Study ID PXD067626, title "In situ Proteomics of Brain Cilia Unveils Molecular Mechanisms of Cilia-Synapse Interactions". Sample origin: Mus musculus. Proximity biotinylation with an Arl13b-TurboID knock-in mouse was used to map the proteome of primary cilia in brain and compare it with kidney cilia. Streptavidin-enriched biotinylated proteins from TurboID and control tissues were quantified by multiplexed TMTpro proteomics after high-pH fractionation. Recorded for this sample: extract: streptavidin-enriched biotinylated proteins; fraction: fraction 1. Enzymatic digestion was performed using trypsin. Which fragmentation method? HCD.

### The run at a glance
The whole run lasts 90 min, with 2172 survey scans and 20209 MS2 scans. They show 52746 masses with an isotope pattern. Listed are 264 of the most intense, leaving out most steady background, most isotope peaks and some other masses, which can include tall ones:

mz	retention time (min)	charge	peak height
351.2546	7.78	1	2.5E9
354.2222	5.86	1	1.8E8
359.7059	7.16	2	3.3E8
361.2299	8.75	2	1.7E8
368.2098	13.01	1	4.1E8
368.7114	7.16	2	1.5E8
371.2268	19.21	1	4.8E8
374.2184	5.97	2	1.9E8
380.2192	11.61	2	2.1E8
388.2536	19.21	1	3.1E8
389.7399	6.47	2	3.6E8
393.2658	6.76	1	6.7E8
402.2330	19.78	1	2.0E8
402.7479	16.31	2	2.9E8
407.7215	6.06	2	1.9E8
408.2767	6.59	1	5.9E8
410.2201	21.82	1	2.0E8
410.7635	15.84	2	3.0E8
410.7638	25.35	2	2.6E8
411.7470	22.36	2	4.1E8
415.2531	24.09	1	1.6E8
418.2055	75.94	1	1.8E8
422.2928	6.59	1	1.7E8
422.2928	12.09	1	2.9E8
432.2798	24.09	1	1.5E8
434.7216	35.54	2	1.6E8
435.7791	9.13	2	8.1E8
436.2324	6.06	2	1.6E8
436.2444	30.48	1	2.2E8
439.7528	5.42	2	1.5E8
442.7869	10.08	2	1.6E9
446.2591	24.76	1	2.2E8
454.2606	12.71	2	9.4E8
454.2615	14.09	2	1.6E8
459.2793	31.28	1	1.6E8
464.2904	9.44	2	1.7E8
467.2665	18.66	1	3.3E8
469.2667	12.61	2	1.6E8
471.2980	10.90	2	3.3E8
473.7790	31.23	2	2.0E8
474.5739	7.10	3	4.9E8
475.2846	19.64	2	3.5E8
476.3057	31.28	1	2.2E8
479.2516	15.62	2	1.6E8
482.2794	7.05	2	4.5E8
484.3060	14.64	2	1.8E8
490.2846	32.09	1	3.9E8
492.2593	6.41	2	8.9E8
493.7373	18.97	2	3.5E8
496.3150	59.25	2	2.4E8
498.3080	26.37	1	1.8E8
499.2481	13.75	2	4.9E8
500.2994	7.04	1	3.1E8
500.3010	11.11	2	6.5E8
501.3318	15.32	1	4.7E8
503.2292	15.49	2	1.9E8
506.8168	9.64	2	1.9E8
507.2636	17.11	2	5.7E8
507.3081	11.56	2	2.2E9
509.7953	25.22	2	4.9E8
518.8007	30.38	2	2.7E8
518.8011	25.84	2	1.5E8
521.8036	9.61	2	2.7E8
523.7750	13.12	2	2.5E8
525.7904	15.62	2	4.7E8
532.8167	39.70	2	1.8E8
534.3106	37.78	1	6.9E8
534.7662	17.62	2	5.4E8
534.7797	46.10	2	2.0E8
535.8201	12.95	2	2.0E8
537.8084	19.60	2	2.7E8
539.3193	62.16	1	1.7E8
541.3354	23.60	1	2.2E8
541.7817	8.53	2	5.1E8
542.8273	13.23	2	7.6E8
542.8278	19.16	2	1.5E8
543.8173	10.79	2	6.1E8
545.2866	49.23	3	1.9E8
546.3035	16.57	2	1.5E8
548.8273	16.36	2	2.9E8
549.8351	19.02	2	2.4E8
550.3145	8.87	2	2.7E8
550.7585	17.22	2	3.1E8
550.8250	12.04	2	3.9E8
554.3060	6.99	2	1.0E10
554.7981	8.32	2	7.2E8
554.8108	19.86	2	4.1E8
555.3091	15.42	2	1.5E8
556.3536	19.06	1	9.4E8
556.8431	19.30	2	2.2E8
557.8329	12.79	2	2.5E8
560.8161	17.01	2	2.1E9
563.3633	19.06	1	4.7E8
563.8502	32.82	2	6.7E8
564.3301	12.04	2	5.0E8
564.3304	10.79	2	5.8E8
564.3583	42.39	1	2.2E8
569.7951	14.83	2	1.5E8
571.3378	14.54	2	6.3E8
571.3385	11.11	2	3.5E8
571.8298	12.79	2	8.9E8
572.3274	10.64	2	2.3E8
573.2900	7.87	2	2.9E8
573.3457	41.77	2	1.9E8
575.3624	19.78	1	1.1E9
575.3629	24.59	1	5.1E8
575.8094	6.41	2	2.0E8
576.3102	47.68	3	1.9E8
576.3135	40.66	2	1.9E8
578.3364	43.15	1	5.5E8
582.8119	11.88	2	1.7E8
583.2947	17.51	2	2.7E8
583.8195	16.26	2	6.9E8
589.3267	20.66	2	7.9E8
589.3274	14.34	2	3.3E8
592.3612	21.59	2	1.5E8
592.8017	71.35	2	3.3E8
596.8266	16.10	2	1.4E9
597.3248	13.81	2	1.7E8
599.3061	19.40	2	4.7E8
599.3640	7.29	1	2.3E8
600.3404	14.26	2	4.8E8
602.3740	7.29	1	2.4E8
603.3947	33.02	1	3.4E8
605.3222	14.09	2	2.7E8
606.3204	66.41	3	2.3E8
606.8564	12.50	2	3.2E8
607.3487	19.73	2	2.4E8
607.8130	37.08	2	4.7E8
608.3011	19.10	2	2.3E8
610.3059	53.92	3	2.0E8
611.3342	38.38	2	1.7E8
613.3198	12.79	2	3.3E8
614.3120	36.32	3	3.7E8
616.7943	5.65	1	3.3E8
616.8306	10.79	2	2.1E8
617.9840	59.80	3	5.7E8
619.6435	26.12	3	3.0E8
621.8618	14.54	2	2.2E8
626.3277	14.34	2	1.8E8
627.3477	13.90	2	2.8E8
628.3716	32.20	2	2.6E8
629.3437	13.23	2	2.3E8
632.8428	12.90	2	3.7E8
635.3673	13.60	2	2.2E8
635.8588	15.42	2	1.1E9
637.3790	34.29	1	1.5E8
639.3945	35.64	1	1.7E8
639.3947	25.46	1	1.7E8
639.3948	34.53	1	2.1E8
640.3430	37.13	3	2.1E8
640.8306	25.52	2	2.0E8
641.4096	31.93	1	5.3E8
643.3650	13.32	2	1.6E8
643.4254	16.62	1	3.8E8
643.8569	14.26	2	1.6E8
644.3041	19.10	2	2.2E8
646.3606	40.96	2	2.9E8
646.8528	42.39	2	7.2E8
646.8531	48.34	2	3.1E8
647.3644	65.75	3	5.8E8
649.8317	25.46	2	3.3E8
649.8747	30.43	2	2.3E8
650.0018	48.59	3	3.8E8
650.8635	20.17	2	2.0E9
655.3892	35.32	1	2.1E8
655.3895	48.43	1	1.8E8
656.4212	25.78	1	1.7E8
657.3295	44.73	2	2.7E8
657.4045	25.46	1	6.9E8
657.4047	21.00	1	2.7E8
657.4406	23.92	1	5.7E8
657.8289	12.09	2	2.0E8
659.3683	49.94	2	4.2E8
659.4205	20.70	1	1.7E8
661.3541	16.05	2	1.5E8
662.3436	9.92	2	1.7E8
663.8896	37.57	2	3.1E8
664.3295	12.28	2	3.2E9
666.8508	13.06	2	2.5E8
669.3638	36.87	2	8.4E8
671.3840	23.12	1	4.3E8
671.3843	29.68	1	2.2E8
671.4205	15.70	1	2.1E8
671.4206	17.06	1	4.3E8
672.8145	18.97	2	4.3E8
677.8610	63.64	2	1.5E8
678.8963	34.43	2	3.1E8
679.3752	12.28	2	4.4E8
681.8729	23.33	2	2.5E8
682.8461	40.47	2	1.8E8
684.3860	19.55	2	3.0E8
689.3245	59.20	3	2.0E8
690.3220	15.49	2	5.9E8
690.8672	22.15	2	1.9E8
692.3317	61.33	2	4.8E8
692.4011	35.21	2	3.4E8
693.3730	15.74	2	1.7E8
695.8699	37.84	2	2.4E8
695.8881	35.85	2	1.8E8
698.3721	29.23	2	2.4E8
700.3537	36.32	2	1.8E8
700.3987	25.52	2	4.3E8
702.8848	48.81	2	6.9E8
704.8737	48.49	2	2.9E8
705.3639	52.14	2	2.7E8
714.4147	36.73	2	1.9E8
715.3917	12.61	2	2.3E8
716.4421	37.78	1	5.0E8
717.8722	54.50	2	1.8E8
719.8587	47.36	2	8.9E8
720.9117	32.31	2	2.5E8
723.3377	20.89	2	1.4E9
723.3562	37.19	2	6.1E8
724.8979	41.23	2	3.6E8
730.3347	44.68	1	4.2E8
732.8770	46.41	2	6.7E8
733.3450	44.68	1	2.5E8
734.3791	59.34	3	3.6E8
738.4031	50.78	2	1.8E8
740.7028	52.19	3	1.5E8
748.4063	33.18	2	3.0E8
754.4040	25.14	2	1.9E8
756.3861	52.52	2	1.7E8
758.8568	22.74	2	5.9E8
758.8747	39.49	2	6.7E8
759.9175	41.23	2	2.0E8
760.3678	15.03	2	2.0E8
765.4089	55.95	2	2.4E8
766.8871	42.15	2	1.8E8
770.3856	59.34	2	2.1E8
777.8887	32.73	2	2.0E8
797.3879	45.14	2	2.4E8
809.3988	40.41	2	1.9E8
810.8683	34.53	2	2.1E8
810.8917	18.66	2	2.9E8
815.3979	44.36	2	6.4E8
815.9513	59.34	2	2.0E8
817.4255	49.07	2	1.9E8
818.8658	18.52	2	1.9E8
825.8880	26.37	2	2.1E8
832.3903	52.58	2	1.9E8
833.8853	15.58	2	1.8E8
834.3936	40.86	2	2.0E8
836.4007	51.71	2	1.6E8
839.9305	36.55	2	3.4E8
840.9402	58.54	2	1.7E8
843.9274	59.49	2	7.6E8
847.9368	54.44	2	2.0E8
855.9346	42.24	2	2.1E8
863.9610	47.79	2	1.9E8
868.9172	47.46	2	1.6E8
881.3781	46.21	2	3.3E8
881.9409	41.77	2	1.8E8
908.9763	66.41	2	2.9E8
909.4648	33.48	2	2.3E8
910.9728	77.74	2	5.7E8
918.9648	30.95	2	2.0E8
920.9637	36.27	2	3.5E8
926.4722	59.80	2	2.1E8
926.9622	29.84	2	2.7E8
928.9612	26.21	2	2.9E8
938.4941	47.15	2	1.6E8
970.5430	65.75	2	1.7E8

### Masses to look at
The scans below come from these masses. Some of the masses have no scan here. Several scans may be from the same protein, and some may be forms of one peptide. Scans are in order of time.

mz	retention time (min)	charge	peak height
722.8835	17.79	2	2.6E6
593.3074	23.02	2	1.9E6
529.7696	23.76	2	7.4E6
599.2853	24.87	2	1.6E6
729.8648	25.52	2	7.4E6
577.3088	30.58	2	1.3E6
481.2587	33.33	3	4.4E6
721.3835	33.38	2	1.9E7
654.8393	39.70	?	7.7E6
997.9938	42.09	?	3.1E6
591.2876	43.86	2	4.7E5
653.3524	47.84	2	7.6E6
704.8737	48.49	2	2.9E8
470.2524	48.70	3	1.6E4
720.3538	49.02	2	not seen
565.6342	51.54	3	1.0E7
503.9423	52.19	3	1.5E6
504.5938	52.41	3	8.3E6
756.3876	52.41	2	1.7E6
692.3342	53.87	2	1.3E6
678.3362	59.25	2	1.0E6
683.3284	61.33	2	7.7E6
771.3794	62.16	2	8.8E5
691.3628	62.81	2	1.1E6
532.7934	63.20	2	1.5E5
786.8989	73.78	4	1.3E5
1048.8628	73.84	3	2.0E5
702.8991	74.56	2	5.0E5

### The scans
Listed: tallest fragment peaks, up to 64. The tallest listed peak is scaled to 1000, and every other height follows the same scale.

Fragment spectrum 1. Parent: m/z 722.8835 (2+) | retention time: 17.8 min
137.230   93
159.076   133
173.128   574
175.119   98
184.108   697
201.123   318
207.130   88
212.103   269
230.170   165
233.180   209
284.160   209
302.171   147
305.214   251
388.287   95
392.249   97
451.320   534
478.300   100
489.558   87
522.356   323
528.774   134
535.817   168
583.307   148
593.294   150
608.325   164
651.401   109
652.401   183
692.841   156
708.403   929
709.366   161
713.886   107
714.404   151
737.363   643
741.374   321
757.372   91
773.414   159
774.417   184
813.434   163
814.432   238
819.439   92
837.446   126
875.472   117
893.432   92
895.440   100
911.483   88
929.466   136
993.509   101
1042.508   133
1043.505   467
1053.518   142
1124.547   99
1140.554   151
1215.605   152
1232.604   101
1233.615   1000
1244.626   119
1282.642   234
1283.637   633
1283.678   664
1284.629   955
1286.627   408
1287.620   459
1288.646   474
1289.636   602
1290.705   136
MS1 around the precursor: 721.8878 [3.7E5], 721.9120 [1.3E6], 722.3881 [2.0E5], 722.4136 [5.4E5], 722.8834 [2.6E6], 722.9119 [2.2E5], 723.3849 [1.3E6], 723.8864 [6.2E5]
Peak identities: 708.403 [y3], 737.363 [b4], 451.320 [y1], 305.214 [tag ion], 608.325 [b3], 709.366 [a4], 1053.518 [y6], 837.446 [y4], 392.249 [b1], 819.439 [y4-H2O]
Candidate: (+304.21)-SSEEPC(+57.02)K(+304.21)
ID confidence: likely

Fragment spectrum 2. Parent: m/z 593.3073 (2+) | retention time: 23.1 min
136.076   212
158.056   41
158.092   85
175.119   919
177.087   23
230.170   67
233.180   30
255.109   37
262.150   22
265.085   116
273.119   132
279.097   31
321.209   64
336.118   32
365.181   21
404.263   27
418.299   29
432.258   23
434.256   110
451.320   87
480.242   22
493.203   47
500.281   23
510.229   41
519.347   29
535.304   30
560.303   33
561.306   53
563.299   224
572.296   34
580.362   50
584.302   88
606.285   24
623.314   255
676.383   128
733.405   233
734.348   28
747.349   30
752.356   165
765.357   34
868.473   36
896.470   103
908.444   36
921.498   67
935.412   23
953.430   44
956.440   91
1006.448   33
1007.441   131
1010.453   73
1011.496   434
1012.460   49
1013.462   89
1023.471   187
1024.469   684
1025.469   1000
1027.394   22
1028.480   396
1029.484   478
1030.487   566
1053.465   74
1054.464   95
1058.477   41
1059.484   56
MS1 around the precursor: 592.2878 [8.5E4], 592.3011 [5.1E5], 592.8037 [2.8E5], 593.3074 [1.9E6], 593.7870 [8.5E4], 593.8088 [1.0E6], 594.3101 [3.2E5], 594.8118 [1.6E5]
Peak identities: 175.119 [y1], 1011.496 [b6], 623.314 [y5], 733.405 [b4], 563.299 [b2], 136.076 [Y immonium], 752.356 [y6], 273.119 [y2-NH3], 676.383 [b3], 434.256 [b1], 896.470 [b5], 584.302 [prec-H2O²⁺], 158.092 [y1-NH3], 493.203 [y4-NH3], 510.229 [y4], 868.473 [a5], 336.118 [int. GYD], 535.304 [a2], 734.348 [y6-H2O], 606.285 [y5-NH3]
Candidate: (+304.21)-EELGYDR
ID confidence: confident

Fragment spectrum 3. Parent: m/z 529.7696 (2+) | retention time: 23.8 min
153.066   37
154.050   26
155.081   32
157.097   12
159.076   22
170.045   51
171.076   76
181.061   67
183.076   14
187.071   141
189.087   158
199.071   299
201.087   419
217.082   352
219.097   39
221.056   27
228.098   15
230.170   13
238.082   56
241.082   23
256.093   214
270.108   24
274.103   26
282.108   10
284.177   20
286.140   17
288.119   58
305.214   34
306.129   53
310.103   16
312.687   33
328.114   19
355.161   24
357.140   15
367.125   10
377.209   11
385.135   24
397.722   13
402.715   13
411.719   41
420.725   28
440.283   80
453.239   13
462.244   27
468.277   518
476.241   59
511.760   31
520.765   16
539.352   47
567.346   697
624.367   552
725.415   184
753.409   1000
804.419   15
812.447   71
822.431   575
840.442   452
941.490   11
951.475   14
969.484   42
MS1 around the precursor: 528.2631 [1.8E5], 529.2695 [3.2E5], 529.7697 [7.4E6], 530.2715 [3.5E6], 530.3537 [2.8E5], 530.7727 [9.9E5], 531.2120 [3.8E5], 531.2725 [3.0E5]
Peak identities: 753.409 [b4], 567.346 [b2], 822.431 [b5-H2O], 624.367 [b3], 468.277 [b1], 840.442 [b5], 201.087 [y2-H2O], 217.082 [int. ES], 199.071 [int. ES-H2O], 256.093 [int. GES-H2O], 725.415 [a4], 189.087 [int. ES-CO], 187.071 [int. GE], 440.283 [a1], 812.447 [a5], 288.119 [y3-H2O], 306.129 [y3], 539.352 [a2], 969.484 [b6], 219.097 [y2], 305.214 [tag ion], 274.103 [int. GES], 159.076 [int. GE-CO], 286.140 [int. VGE], 520.765 [prec-H2O²⁺], 951.475 [b6-H2O], 157.097 [int. VG], 941.490 [a6]
Candidate: (+304.21)-YVGESEA
ID confidence: confident

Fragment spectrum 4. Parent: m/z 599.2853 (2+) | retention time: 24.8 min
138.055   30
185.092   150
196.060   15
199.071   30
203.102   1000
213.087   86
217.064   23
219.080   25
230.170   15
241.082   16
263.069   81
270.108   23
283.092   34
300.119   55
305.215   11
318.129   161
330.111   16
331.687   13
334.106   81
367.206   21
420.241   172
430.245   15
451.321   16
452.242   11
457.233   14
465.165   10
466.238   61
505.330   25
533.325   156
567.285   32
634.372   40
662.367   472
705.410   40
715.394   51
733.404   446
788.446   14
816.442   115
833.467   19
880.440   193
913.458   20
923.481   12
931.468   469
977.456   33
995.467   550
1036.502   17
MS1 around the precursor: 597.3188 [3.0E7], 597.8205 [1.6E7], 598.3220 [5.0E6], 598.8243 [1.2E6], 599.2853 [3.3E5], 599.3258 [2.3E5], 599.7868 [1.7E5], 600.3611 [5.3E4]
Peak identities: 203.102 [y2], 995.467 [b6], 662.367 [b3], 931.468 [b6-CH4SO], 733.404 [b4], 880.440 [b5], 420.241 [b1], 318.129 [y3], 533.325 [b2], 185.092 [y2-H2O], 816.442 [b5-CH4SO], 213.087 [int. DP], 334.106 [int. AM(+15.99)D], 263.069 [int. M(+15.99)D], 300.119 [y3-H2O], 715.394 [b4-H2O], 634.372 [a3], 705.410 [a4], 977.456 [b6-H2O], 567.285 [prec-CH4SO²⁺], 219.080 [int. AM(+15.99)], 505.330 [a2], 305.215 [tag ion], 465.165 [y4]
Candidate: (+304.21)-DIEAM(+15.99)DPS
ID confidence: confident

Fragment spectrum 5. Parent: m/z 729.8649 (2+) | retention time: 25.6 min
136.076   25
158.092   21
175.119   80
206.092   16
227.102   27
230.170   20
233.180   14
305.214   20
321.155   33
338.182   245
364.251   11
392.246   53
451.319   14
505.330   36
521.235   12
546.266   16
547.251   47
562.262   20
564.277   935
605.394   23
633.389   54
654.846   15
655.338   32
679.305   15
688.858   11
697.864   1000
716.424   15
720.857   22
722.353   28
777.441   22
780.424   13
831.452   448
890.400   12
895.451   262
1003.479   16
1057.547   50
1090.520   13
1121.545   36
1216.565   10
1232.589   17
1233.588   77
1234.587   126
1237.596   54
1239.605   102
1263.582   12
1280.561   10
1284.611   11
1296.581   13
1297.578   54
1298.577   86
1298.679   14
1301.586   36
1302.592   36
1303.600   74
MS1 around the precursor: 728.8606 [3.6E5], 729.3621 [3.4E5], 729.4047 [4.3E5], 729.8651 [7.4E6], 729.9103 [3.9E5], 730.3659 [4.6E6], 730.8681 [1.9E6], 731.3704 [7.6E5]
Peak identities: 697.864 [prec-CH4SO²⁺], 564.277 [y4], 831.452 [b5-CH4SO], 895.451 [b5], 338.182 [y2], 175.119 [y1], 633.389 [b3], 392.246 [b1], 1057.547 [b7-CH4SO], 547.251 [y4-NH3], 505.330 [b2], 1121.545 [b7], 321.155 [y2-NH3], 227.102 [int. PE], 136.076 [Y immonium], 605.394 [a3], 720.857 [prec-H2O²⁺], 158.092 [y1-NH3], 305.214 [tag ion], 546.266 [y4-H2O], 1003.479 [y8-CH4SO], 716.424 [b4-CH4SO], 679.305 [y5], 780.424 [b4], 890.400 [y7-CH4SO], 1284.611 [b8], 364.251 [a1]
Candidate: (+304.21)-SLQM(+15.99)DPEYR
ID confidence: confident

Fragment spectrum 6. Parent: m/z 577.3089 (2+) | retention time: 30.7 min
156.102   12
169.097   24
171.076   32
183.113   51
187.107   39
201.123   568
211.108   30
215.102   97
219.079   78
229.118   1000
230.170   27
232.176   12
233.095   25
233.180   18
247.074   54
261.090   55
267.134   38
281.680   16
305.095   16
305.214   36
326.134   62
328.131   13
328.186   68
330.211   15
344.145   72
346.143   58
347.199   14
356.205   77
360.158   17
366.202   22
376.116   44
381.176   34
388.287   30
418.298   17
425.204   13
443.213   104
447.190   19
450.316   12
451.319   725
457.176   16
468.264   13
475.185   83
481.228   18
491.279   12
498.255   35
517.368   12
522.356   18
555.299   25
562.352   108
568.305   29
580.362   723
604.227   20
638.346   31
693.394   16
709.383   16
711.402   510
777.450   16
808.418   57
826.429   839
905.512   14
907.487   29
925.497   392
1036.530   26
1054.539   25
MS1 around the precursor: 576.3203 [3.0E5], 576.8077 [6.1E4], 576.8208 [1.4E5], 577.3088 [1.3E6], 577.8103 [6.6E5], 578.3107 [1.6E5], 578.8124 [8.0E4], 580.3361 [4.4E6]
Peak identities: 229.118 [b2], 826.429 [y4], 451.319 [y1], 580.362 [y2], 201.123 [a2], 711.402 [y3], 925.497 [y5], 562.352 [y2-H2O], 443.213 [b4], 215.102 [int. VD], 475.185 [int. EVDM], 219.079 [int. DM-CO], 344.145 [int. EVD], 328.186 [b3], 326.134 [int. EVD-H2O], 346.143 [int. VDM], 808.418 [y4-H2O], 261.090 [int. ME], 247.074 [int. DM], 376.116 [int. DME], 187.107 [int. VD-CO], 305.214 [tag ion], 211.108 [b2-H2O], 568.305 [prec-H2O²⁺], 907.487 [y5-H2O], 1036.530 [y6-H2O], 233.095 [int. ME-CO], 1054.539 [y6], 693.394 [y3-H2O], 425.204 [b4-H2O]
Candidate: VEVDMEK(+304.21)
ID confidence: confident

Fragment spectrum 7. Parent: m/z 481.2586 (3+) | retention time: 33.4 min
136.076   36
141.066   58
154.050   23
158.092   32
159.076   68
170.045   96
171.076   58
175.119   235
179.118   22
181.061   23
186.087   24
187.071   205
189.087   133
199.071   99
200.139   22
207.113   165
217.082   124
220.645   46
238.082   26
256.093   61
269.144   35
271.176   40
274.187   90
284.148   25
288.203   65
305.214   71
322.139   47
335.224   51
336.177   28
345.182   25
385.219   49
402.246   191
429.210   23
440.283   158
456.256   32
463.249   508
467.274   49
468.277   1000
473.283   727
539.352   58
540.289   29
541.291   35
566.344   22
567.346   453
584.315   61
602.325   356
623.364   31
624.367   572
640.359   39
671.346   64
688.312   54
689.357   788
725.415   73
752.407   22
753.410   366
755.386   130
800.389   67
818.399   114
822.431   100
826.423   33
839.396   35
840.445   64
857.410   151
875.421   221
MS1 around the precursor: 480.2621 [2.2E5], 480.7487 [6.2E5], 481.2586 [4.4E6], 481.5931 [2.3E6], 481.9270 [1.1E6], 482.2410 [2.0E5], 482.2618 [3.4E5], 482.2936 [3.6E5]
Compared with scan 3, the neutral mass is about 383.23 Da heavier. The peaks in common include scan 3's b1, b2, b3, b4 and b5. Shifted by that mass: that scan's y2 to 602.325 (y5 here), y3 to 689.357 (y6 here).
Peak identities: 468.277 [b1], 689.357 [y6], 473.283 [y4], 624.367 [b3], 567.346 [b2], 753.410 [b4], 602.325 [y5], 175.119 [y1], 875.421 [y8], 187.071 [int. GE], 402.246 [y3], 440.283 [a1], 857.410 [y8-H2O], 189.087 [int. ES-CO], 217.082 [int. ES], 818.399 [y7], 822.431 [b5-H2O], 199.071 [int. ES-H2O], 725.415 [a4], 305.214 [tag ion], 159.076 [int. GE-CO], 800.389 [y7-H2O], 288.203 [y2], 840.445 [b5], 671.346 [y6-H2O], 584.315 [y5-H2O], 539.352 [a2], 385.219 [y3-NH3], 271.176 [y2-NH3], 136.076 [Y immonium], 158.092 [y1-NH3], 456.256 [y4-NH3], 336.177 [y6-H2O²⁺], 345.182 [y6²⁺], 186.087 [int. AN], 429.210 [y8-H2O²⁺]
Candidate: (+304.21)-YVGESEANIR
ID confidence: confident

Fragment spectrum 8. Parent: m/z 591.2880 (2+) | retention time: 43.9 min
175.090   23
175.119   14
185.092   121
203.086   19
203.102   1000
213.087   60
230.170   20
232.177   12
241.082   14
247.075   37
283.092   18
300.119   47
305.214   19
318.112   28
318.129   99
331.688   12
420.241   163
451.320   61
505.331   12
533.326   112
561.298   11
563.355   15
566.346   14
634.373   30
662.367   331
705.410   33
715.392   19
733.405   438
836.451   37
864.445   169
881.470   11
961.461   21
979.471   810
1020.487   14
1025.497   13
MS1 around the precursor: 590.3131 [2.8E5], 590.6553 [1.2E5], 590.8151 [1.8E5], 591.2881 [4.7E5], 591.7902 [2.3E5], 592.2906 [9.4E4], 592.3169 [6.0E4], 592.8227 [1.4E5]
Relative to scan 4, the neutral mass is about 15.99 Da lighter. Shared peaks include that scan's b1, b2, b3, b4, y2 and y3. Shifted by that mass: scan 4's b5 to 864.445, b6 to 979.471.
Peak identities: 203.102 [y2], 979.471 [b6], 733.405 [b4], 662.367 [b3], 864.445 [b5], 420.241 [b1], 185.092 [y2-H2O], 533.326 [b2], 318.129 [y3], 213.087 [int. DP], 300.119 [y3-H2O], 836.451 [a5], 247.075 [int. MD], 705.410 [a4], 634.373 [a3], 318.112 [int. AMD], 175.090 [int. AM-CO], 961.461 [b6-H2O], 715.392 [b4-H2O], 305.214 [tag ion], 203.086 [int. AM], 505.331 [a2]
Candidate: (+304.21)-DIEAMDPS
ID confidence: confident

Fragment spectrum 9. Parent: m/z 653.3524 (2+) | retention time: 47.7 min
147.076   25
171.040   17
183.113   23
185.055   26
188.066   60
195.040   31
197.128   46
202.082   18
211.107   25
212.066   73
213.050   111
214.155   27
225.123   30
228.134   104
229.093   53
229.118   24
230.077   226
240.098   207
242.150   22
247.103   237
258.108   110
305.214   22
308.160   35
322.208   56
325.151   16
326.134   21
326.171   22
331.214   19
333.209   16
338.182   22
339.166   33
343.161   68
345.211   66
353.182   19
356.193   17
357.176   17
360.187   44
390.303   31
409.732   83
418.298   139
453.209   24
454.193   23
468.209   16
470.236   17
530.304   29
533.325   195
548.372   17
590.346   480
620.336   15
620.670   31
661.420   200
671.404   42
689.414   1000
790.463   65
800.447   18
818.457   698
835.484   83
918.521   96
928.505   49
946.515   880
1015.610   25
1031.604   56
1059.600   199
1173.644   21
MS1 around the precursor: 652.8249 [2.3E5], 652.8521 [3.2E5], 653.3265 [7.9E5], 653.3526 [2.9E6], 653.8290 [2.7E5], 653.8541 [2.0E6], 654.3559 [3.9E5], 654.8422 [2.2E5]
Peak identities: 689.414 [b4], 946.515 [b6], 818.457 [b5], 590.346 [b3], 247.103 [y2], 230.077 [y2-NH3], 240.098 [int. EQ-H2O], 661.420 [a4], 1059.600 [b7], 533.325 [b2], 418.298 [b1], 258.108 [int. EQ], 228.134 [int. LN], 918.521 [a6], 343.161 [y3-NH3], 790.463 [a5], 1031.604 [a7], 229.093 [y2-H2O], 928.505 [b6-H2O], 360.187 [y3], 671.404 [b4-H2O], 339.166 [int. VEQ-H2O], 390.303 [a1], 214.155 [int. QL-CO], 211.107 [int. VE-H2O], 229.118 [int. VE], 305.214 [tag ion], 242.150 [int. QL], 1173.644 [b8], 800.447 [b5-H2O], 470.236 [y4-H2O], 356.193 [int. QLN], 357.176 [int. VEQ]
Candidate: (+304.21)-IDGVEQLNN
ID confidence: confident

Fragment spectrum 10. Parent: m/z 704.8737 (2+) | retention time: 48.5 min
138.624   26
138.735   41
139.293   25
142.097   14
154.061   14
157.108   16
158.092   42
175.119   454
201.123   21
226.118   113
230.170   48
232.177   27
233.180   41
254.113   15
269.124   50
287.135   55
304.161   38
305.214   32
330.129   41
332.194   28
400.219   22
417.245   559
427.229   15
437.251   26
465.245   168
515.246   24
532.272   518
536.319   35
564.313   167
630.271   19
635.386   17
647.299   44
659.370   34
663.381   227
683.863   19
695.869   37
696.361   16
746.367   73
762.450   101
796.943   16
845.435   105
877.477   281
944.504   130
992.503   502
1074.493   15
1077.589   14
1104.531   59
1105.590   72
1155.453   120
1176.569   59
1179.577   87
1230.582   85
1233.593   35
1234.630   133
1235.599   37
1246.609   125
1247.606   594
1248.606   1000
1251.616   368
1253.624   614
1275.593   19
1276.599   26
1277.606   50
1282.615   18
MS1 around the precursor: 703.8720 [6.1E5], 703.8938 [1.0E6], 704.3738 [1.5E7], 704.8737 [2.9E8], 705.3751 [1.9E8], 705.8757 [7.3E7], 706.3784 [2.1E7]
Peak identities: 417.245 [y3], 532.272 [y4], 992.503 [b6], 175.119 [y1], 877.477 [b5], 663.381 [b3], 465.245 [b1], 564.313 [b2], 1234.630 [b8], 944.504 [y8], 845.435 [y7], 762.450 [b4], 746.367 [y6], 1105.590 [b7], 287.135 [y2-NH3], 647.299 [y5], 158.092 [y1-NH3], 330.129 [int. VDD], 304.161 [y2], 695.869 [prec-H2O²⁺], 536.319 [a2], 305.214 [tag ion], 437.251 [a1], 515.246 [y4-NH3], 400.219 [y3-NH3], 630.271 [y5-NH3], 635.386 [a3], 696.361 [prec-NH3²⁺], 157.108 [y1-H2O], 1077.589 [a7]
Candidate: (+304.21)-C(+57.02)VVVDDIER
ID confidence: confident

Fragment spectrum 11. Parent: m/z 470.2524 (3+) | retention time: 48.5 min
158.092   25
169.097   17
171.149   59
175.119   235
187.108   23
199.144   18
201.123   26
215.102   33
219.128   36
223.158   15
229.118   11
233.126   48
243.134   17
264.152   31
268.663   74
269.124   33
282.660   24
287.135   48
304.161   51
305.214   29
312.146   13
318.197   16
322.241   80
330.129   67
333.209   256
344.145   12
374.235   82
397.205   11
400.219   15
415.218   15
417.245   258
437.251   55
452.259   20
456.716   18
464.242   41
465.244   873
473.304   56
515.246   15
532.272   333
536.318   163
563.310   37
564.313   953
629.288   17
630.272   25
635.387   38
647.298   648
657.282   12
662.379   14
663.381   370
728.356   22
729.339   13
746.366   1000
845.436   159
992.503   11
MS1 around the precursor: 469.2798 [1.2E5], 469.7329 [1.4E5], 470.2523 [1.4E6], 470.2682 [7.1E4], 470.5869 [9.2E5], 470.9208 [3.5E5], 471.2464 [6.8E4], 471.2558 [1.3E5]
The same neutral mass as scan 10, at another charge and at about the same time. Shared peaks include that scan's b6, y1, y2, y3, y4, y5, y6 and y7.
Peak identities: 746.366 [y6], 564.313 [b2], 465.244 [b1], 647.298 [y5], 663.381 [b3], 532.272 [y4], 417.245 [y3], 175.119 [y1], 536.318 [a2], 845.436 [y7], 330.129 [int. VDD], 171.149 [int. VV-CO], 437.251 [a1], 304.161 [y2], 287.135 [y2-NH3], 635.387 [a3], 215.102 [int. VD], 305.214 [tag ion], 201.123 [int. DI-CO], 630.272 [y5-NH3], 158.092 [y1-NH3], 187.108 [int. VD-CO], 728.356 [y6-H2O], 199.144 [int. VV], 243.134 [int. IE], 629.288 [y5-H2O], 400.219 [y3-NH3], 515.246 [y4-NH3], 729.339 [y6-NH3], 344.145 [int. DDI], 992.503 [b6], 229.118 [int. DI]
Candidate: (+304.21)-C(+57.02)VVVDDIER
ID confidence: confident

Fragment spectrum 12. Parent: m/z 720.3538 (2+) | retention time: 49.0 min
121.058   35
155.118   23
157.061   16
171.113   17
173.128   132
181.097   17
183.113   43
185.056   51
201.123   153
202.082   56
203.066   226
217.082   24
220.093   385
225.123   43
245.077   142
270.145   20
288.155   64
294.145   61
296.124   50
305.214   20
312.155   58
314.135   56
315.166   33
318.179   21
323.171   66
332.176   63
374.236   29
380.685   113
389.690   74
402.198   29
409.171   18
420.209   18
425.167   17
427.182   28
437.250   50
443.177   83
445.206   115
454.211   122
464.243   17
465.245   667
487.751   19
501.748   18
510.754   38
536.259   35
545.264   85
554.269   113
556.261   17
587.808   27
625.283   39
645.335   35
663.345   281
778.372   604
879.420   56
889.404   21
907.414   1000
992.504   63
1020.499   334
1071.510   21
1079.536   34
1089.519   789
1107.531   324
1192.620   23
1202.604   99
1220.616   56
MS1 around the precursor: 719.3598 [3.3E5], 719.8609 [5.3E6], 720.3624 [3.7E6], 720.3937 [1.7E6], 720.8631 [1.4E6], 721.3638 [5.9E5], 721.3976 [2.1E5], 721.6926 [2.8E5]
Peak identities: 907.414 [b5], 1089.519 [b7-H2O], 465.245 [b1], 778.372 [b4], 220.093 [y2], 1020.499 [b6], 1107.531 [b7], 663.345 [b3], 203.066 [y2-NH3], 201.123 [int. LS], 245.077 [int. DE], 173.128 [int. LS-CO], 1202.604 [b8-H2O], 443.177 [int. PTDE], 288.155 [int. SLS], 992.504 [a6], 1220.616 [b8], 879.420 [a5], 202.082 [y2-H2O], 314.135 [int. PTD], 437.250 [a1], 296.124 [int. PTD-H2O], 183.113 [int. LS-H2O], 645.335 [b3-H2O], 1079.536 [a7], 315.166 [y3-H2O], 402.198 [y4-H2O], 217.082 [int. TD], 1192.620 [a8], 889.404 [b5-H2O], 305.214 [tag ion], 270.145 [int. SLS-H2O], 420.209 [y4], 556.261 [int. PTDEL]
Candidate: (+304.21)-C(+57.02)PTDELSLSN
ID confidence: confident

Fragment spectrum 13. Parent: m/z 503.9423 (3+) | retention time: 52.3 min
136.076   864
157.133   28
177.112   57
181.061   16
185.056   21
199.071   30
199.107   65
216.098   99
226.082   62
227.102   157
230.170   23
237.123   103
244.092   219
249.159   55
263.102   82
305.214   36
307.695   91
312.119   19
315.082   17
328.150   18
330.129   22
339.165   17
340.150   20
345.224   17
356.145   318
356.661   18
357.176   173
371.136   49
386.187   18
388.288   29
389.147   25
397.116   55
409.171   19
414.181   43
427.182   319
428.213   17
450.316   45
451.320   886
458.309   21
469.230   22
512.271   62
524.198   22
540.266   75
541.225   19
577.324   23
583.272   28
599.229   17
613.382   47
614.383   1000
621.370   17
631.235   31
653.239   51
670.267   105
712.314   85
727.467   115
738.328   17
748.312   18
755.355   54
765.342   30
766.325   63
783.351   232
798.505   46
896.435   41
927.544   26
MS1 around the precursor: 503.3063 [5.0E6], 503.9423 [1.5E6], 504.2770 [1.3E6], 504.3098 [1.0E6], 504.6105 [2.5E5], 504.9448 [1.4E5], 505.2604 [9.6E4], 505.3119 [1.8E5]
Peak identities: 614.383 [y2], 451.320 [y1], 136.076 [Y immonium], 427.182 [int. PEEA], 356.145 [int. PEE], 783.351 [b7], 244.092 [b2], 357.176 [b3], 227.102 [int. PE], 727.467 [y3], 216.098 [a2], 307.695 [y2²⁺], 712.314 [b6], 540.266 [int. PEEAL], 199.107 [int. PE-CO], 766.325 [b7-NH3], 226.082 [b2-H2O], 755.355 [a7], 798.505 [y4], 896.435 [b8], 305.214 [tag ion], 765.342 [b7-H2O], 583.272 [b5], 927.544 [y5], 577.324 [y7²⁺], 330.129 [int. EEA], 469.230 [int. EIPE], 340.150 [b3-NH3], 312.119 [int. EEA-H2O], 339.165 [b3-H2O]
Candidate: NEIPEEALYK(+304.21)
ID confidence: confident

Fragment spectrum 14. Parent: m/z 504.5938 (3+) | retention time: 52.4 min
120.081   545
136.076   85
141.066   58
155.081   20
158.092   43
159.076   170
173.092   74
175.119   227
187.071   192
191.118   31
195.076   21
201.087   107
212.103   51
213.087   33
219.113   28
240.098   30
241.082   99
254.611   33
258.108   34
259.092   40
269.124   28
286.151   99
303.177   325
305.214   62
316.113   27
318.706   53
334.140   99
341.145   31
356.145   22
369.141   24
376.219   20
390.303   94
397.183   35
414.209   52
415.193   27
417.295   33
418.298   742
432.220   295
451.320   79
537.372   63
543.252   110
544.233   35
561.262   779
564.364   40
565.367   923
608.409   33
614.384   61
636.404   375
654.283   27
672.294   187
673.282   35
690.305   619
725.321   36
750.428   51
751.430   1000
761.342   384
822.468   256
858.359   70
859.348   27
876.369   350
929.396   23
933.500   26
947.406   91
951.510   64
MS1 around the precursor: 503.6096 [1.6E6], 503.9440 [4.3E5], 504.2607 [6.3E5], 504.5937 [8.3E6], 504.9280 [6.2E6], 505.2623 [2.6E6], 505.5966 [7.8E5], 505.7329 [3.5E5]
Peak identities: 751.430 [b4], 565.367 [b2], 561.262 [y4], 418.298 [b1], 690.305 [y5], 120.081 [F immonium], 761.342 [y6], 636.404 [b3], 876.369 [y7], 303.177 [y2], 432.220 [y3], 822.468 [b5], 175.119 [y1], 187.071 [int. AD], 672.294 [y5-H2O], 159.076 [int. AD-CO], 543.252 [y4-H2O], 201.087 [int. AE], 334.140 [int. FAD], 241.082 [int. EE-H2O], 286.151 [y2-NH3], 390.303 [a1], 947.406 [y8], 173.092 [int. AE-CO], 858.359 [y7-H2O], 951.510 [b6], 537.372 [a2], 305.214 [tag ion], 414.209 [y3-H2O], 158.092 [y1-NH3], 259.092 [int. EE], 544.233 [y4-NH3], 673.282 [y5-NH3], 258.108 [int. EQ], 608.409 [a3], 191.118 [int. FA-CO], 240.098 [int. EQ-H2O], 219.113 [int. FA], 316.113 [int. DAE], 415.193 [y3-NH3], 859.348 [y7-NH3], 933.500 [b6-H2O], 929.396 [y8-H2O]
Candidate: (+304.21)-LFADAEEEQR
ID confidence: confident

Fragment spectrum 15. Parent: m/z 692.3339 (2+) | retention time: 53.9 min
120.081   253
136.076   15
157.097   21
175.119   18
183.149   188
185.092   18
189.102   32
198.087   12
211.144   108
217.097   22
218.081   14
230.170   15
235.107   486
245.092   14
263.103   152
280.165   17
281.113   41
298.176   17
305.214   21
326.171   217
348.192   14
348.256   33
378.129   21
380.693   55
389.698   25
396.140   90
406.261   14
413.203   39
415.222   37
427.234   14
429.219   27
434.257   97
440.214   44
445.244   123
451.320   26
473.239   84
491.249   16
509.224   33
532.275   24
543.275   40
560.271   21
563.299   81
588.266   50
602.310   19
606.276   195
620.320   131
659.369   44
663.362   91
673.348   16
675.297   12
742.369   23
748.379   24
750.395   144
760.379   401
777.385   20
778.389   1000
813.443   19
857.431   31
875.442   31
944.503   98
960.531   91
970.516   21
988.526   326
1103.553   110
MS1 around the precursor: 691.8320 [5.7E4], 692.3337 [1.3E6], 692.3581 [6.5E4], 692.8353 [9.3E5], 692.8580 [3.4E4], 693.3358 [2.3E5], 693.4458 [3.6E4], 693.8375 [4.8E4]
Peak identities: 778.389 [b5], 760.379 [b5-H2O], 988.526 [b7], 120.081 [F immonium], 326.171 [int. PLD], 606.276 [y5], 183.149 [int. PL-CO], 263.103 [y2-H2O], 750.395 [a5], 620.320 [b3], 1103.553 [b8], 211.144 [int. PL], 434.257 [b1], 960.531 [a7], 396.140 [y3], 473.239 [int. PLDF], 563.299 [b2], 588.266 [y5-H2O], 281.113 [y2], 413.203 [int. SPLD], 509.224 [y4], 875.442 [b6], 857.431 [b6-H2O], 157.097 [int. SP-CO], 378.129 [y3-H2O], 970.516 [b7-H2O], 305.214 [tag ion], 602.310 [b3-H2O], 185.092 [int. SP], 298.176 [int. SPL], 280.165 [int. SPL-H2O], 673.348 [b4-H2O], 406.261 [a1], 675.297 [y6-H2O]
Candidate: (+304.21)-EEGASPLDFD
ID confidence: confident

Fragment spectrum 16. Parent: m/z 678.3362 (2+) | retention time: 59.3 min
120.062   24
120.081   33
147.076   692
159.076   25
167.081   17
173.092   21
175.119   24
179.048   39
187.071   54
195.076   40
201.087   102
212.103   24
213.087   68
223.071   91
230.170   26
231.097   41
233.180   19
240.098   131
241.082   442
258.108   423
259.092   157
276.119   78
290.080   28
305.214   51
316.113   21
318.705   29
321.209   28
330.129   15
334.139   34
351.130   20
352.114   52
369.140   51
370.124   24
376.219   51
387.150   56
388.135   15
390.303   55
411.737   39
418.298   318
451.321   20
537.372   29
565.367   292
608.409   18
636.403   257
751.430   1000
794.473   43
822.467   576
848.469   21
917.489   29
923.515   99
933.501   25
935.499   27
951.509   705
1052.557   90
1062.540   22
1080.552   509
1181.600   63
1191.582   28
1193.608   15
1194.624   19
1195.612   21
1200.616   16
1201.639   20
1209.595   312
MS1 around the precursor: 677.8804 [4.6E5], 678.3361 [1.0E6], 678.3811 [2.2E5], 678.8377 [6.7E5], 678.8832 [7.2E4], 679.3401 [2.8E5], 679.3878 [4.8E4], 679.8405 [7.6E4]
Compared with scan 14, the neutral mass is about 156.10 Da lighter. The peaks in common include scan 14's b1, b2, b3, b4, b5 and b6. Moved by the same mass: that scan's y2 to 147.076 (y1 here), y3 to 276.119 (y2 here).
Peak identities: 751.430 [b4], 951.509 [b6], 147.076 [y1], 822.467 [b5], 1080.552 [b7], 258.108 [y2-H2O], 418.298 [b1], 1209.595 [b8], 565.367 [b2], 636.403 [b3], 259.092 [y2-NH3], 201.087 [int. AE], 923.515 [a6], 1052.557 [a7], 276.119 [y2], 1181.600 [a8], 387.150 [y3-H2O], 390.303 [a1], 187.071 [int. AD], 305.214 [tag ion], 794.473 [a5], 334.139 [int. FAD], 120.081 [F immonium], 537.372 [a2], 1191.582 [b8-H2O], 159.076 [int. AD-CO], 933.501 [b6-H2O], 1062.540 [b7-H2O], 316.113 [int. DAE], 173.092 [int. AE-CO], 608.409 [a3], 330.129 [int. AEE], 388.135 [y3-NH3]
Candidate: (+304.21)-LFADAEEEQ
ID confidence: confident

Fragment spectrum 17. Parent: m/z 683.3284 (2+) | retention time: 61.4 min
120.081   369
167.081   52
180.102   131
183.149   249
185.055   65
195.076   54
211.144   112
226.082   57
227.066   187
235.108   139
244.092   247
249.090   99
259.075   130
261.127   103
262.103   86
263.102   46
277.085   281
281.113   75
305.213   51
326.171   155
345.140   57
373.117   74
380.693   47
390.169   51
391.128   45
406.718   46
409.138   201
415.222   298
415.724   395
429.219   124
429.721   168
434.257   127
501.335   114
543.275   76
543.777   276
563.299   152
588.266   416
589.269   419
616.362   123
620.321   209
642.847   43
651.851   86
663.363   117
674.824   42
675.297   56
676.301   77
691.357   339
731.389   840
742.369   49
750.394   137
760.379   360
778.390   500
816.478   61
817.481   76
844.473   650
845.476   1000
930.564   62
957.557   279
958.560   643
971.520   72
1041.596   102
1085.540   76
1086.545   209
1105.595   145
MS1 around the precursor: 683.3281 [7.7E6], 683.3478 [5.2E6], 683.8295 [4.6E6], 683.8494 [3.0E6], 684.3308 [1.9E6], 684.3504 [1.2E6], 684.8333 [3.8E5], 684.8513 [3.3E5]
Relative to scan 15, this peptide measures about 18.01 Da lighter. The peaks in common include scan 15's b1, b2, b3 and y2. Shifted by that mass: scan 15's b5 to 760.379, b8 to 1085.540.
Peak identities: 588.266 [y5-H2O], 120.081 [F immonium], 760.379 [b5], 691.357 [b4], 620.321 [b3], 563.299 [b2], 434.257 [b1], 663.363 [a4], 1085.540 [b8], 281.113 [y2], 675.297 [y6], 305.213 [tag ion], 742.369 [b5-H2O], 263.102 [y2-H2O]
Candidate: (+304.21)-EEGAS(-18.01)PLDFD
ID confidence: likely
Alternative assignments: (+304.21)-EEGASPLD(-18.01)FD - unlikely
These differ only in where the modification sits.

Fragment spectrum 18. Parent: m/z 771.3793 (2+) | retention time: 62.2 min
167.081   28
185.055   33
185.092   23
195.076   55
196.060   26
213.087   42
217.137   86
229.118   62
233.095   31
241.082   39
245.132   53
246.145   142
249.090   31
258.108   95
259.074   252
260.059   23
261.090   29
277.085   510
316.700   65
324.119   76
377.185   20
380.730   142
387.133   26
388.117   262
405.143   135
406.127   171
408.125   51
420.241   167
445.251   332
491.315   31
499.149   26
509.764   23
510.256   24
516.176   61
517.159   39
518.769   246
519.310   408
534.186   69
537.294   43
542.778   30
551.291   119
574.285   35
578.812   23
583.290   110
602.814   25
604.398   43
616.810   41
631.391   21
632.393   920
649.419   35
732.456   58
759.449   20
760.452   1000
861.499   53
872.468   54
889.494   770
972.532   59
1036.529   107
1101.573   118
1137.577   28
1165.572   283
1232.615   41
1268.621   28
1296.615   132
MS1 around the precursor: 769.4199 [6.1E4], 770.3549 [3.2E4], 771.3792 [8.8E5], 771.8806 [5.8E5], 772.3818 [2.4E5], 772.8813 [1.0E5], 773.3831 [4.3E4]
Peak identities: 760.452 [b4], 632.393 [b3], 889.494 [b5], 277.085 [int. EM(+15.99)], 519.310 [b2], 1165.572 [b7], 388.117 [int. EM(+15.99)E-H2O], 259.074 [int. EM(+15.99)-H2O], 406.127 [int. EM(+15.99)E], 420.241 [b1], 246.145 [y2], 405.143 [int. QEM(+15.99)], 1296.615 [b8], 1101.573 [b7-CH4SO], 1036.529 [b6], 258.108 [int. QE], 217.137 [int. ML-CO], 534.186 [int. QEM(+15.99)E], 229.118 [y2-NH3], 972.532 [b6-CH4SO], 732.456 [a4], 872.468 [b5-NH3], 245.132 [int. ML], 861.499 [a5], 408.125 [int. M(+15.99)EM], 604.398 [a3], 1232.615 [b8-CH4SO], 249.090 [int. EM(+15.99)-CO], 491.315 [a2], 233.095 [int. EM-CO], 261.090 [int. EM], 1268.621 [a8], 1137.577 [a7], 387.133 [int. QEM(+15.99)-H2O], 377.185 [y3]
Candidate: (+304.21)-DVLQEM(+15.99)EMLN
ID confidence: confident

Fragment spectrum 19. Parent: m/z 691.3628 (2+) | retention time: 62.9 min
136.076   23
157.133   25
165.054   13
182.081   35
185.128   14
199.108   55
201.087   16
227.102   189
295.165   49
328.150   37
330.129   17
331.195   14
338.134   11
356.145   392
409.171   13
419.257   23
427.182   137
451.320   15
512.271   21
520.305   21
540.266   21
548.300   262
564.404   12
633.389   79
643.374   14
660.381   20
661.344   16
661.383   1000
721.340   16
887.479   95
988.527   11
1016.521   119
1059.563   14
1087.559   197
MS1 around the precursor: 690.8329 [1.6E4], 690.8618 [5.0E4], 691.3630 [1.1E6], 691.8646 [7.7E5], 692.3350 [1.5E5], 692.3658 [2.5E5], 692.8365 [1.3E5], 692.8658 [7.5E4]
Peak identities: 661.383 [b3], 356.145 [int. PEE], 548.300 [b2], 1087.559 [b7], 227.102 [int. PE], 427.182 [int. PEEA], 1016.521 [b6], 887.479 [b5], 633.389 [a3], 199.108 [int. PE-CO], 295.165 [y2], 182.081 [y1], 157.133 [int. AL-CO], 136.076 [Y immonium], 419.257 [b1], 540.266 [int. PEEAL], 520.305 [a2], 330.129 [int. EEA], 201.087 [int. EA], 721.340 [y6], 643.374 [b3-H2O], 1059.563 [a7], 185.128 [int. AL], 988.527 [a6], 338.134 [int. PEE-H2O]
Candidate: (+304.21)-NEIPEEALY
ID confidence: confident

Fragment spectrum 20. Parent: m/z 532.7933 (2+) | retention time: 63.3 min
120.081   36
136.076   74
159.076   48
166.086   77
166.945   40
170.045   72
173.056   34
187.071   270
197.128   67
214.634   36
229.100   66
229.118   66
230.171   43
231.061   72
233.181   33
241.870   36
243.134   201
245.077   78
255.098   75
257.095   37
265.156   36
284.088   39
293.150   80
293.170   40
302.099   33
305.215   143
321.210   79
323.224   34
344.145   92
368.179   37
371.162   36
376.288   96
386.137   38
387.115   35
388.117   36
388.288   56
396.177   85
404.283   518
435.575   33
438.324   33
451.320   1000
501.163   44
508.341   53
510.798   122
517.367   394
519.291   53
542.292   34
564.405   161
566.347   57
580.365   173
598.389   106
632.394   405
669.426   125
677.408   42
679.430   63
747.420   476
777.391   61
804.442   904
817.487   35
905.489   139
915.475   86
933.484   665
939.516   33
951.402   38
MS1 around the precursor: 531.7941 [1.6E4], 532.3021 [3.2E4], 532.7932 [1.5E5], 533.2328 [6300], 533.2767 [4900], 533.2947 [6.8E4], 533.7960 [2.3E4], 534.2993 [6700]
Peak identities: 804.442 [b5], 933.484 [b6], 404.283 [b1], 747.420 [b4], 632.394 [b3], 517.367 [b2], 187.071 [int. GE], 243.134 [y2-H2O], 305.215 [tag ion], 905.489 [a6], 376.288 [a1], 344.145 [int. LDD], 915.475 [b6-H2O], 231.061 [int. DD], 229.118 [int. LD], 159.076 [int. GE-CO], 284.088 [int. DGE-H2O], 173.056 [int. DG], 302.099 [int. DGE]
Candidate: (+304.21)-VLDDGEL
ID confidence: probable

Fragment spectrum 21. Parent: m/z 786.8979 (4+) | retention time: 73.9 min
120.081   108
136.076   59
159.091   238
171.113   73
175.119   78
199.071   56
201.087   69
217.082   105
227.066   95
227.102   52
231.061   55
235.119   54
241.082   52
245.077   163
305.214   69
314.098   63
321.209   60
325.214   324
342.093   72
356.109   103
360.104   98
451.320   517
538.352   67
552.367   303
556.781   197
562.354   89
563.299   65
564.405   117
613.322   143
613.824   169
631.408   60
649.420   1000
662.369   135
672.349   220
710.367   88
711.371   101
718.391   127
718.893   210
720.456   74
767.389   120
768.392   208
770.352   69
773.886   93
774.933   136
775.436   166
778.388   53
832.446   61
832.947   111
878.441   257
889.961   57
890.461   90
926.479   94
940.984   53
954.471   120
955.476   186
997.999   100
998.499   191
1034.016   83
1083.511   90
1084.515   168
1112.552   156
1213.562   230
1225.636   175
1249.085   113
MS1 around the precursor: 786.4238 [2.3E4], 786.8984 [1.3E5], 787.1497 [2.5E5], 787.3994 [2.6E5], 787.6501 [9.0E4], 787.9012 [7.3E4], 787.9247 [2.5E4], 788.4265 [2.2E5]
Peak identities: 649.420 [y3], 451.320 [y1], 325.214 [y3²⁺], 552.367 [y2], 878.441 [b5], 718.893 [b10²⁺ iso1], 556.781 [b7²⁺], 998.499 [b15²⁺ iso1], 1225.636 [b8], 613.824 [b8²⁺ iso1], 775.436 [b11²⁺ iso1], 245.077 [int. ED], 1112.552 [b7], 613.322 [b8²⁺], 774.933 [b11²⁺], 662.369 [b3], 718.391 [b10²⁺], 832.947 [b12²⁺ iso1], 217.082 [int. SE], 997.999 [b15²⁺], 360.104 [int. EDD], 227.066 [int. ED-H2O], 890.461 [b13²⁺ iso1], 720.456 [y4], 342.093 [int. EDD-H2O], 201.087 [int. AE], 305.214 [tag ion], 832.446 [b12²⁺], 631.408 [y3-H2O], 889.961 [b13²⁺], 199.071 [int. SE-H2O], 231.061 [int. DD], 235.119 [int. PH], 227.102 [int. EP]
Candidate: (+304.21)-IEDSEPHIPLIDDTDAEDDAPTK(+304.21)
ID confidence: confident

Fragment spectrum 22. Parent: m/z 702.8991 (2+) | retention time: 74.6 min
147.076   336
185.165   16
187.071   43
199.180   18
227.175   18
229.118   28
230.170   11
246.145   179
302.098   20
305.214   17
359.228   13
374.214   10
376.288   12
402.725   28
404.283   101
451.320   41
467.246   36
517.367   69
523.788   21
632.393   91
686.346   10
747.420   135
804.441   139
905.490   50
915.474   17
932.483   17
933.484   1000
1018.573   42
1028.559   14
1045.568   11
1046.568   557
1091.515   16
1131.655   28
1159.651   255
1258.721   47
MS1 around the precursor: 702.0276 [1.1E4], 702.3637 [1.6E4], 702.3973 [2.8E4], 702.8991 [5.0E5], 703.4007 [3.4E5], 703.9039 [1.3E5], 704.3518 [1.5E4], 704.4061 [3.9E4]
Relative to scan 20, the neutral mass is about 340.21 Da heavier. Recurring here: scan 20's b1, b2, b3, b4, b5 and b6.
Peak identities: 933.484 [b6], 1046.568 [b7], 147.076 [y1], 1159.651 [b8], 246.145 [y2], 804.441 [b5], 747.420 [b4], 404.283 [b1], 632.393 [b3], 517.367 [b2], 905.490 [a6], 1258.721 [b9], 187.071 [int. GE], 1018.573 [a7], 1131.655 [a8], 229.118 [y2-NH3], 302.098 [int. DGE], 227.175 [int. LL], 199.180 [int. LL-CO], 915.474 [b6-H2O], 305.214 [tag ion], 1028.559 [b7-H2O], 359.228 [y3], 376.288 [a1]
Candidate: (+304.21)-VLDDGELLVQ
ID confidence: confident

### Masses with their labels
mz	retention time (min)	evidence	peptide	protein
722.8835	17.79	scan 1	(+304.21)-SSEEPC(+57.02)K(+304.21) (uncertain)	Mlc1, if the peptide is right
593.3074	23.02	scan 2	(+304.21)-EELGYDR	Mlc1 (or a close relative)
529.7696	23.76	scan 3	(+304.21)-YVGESEA	Nsf
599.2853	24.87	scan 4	(+304.21)-DIEAM(+15.99)DPS	Nsf
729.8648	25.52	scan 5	(+304.21)-SLQM(+15.99)DPEYR	Nsf
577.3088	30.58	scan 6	VEVDMEK(+304.21)	Nsf (or a close relative)
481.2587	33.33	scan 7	(+304.21)-YVGESEANIR	Nsf
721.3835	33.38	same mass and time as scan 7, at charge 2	(+304.21)-YVGESEANIR	Nsf
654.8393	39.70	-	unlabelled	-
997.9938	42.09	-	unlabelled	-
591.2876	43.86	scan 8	(+304.21)-DIEAMDPS	Nsf
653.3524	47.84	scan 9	(+304.21)-IDGVEQLNN	Nsf
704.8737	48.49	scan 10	(+304.21)-C(+57.02)VVVDDIER	Nsf
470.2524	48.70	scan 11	(+304.21)-C(+57.02)VVVDDIER	Nsf
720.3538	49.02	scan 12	(+304.21)-C(+57.02)PTDELSLSN	Nsf
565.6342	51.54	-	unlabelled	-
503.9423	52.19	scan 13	NEIPEEALYK(+304.21)	Atp2b1
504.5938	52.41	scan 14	(+304.21)-LFADAEEEQR	Nsf
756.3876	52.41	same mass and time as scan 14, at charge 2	(+304.21)-LFADAEEEQR	Nsf
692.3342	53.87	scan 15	(+304.21)-EEGASPLDFD	Nsf
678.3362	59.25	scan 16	(+304.21)-LFADAEEEQ	Nsf
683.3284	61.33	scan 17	(+304.21)-EEGAS(-18.01)PLDFD (site uncertain)	Nsf
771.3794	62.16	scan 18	(+304.21)-DVLQEM(+15.99)EMLN	Nsf
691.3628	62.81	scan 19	(+304.21)-NEIPEEALY	Atp2b1
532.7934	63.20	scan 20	(+304.21)-VLDDGEL	Nsf
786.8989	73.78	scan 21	(+304.21)-IEDSEPHIPLIDDTDAEDDAPTK(+304.21)	Atp2b1
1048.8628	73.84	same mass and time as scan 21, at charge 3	(+304.21)-IEDSEPHIPLIDDTDAEDDAPTK(+304.21)	Atp2b1
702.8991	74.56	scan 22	(+304.21)-VLDDGELLVQ	Nsf

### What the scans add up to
- Scans 3, 4, 5, 6, 7, 8, 9, 10, 11, 12, 14, 15, 16, 17, 18, 20 and 22: 14 peptides of Vesicle-fusing ATPase (Nsf, P46460). These scans cover residues 11-20, 151-158, 294-303, 305-314, 358-366, 463-469, 517-526, 599-607, 650-659, 717-725 and 735-744 of its 744 residues. 1 of the peptides could also come from a close relative.
- Scans 13, 19 and 21: 3 peptides of Plasma membrane calcium-transporting ATPase 1 (Atp2b1, G5E829). These scans cover residues 565-574 and 1152-1174 of its 1220 residues.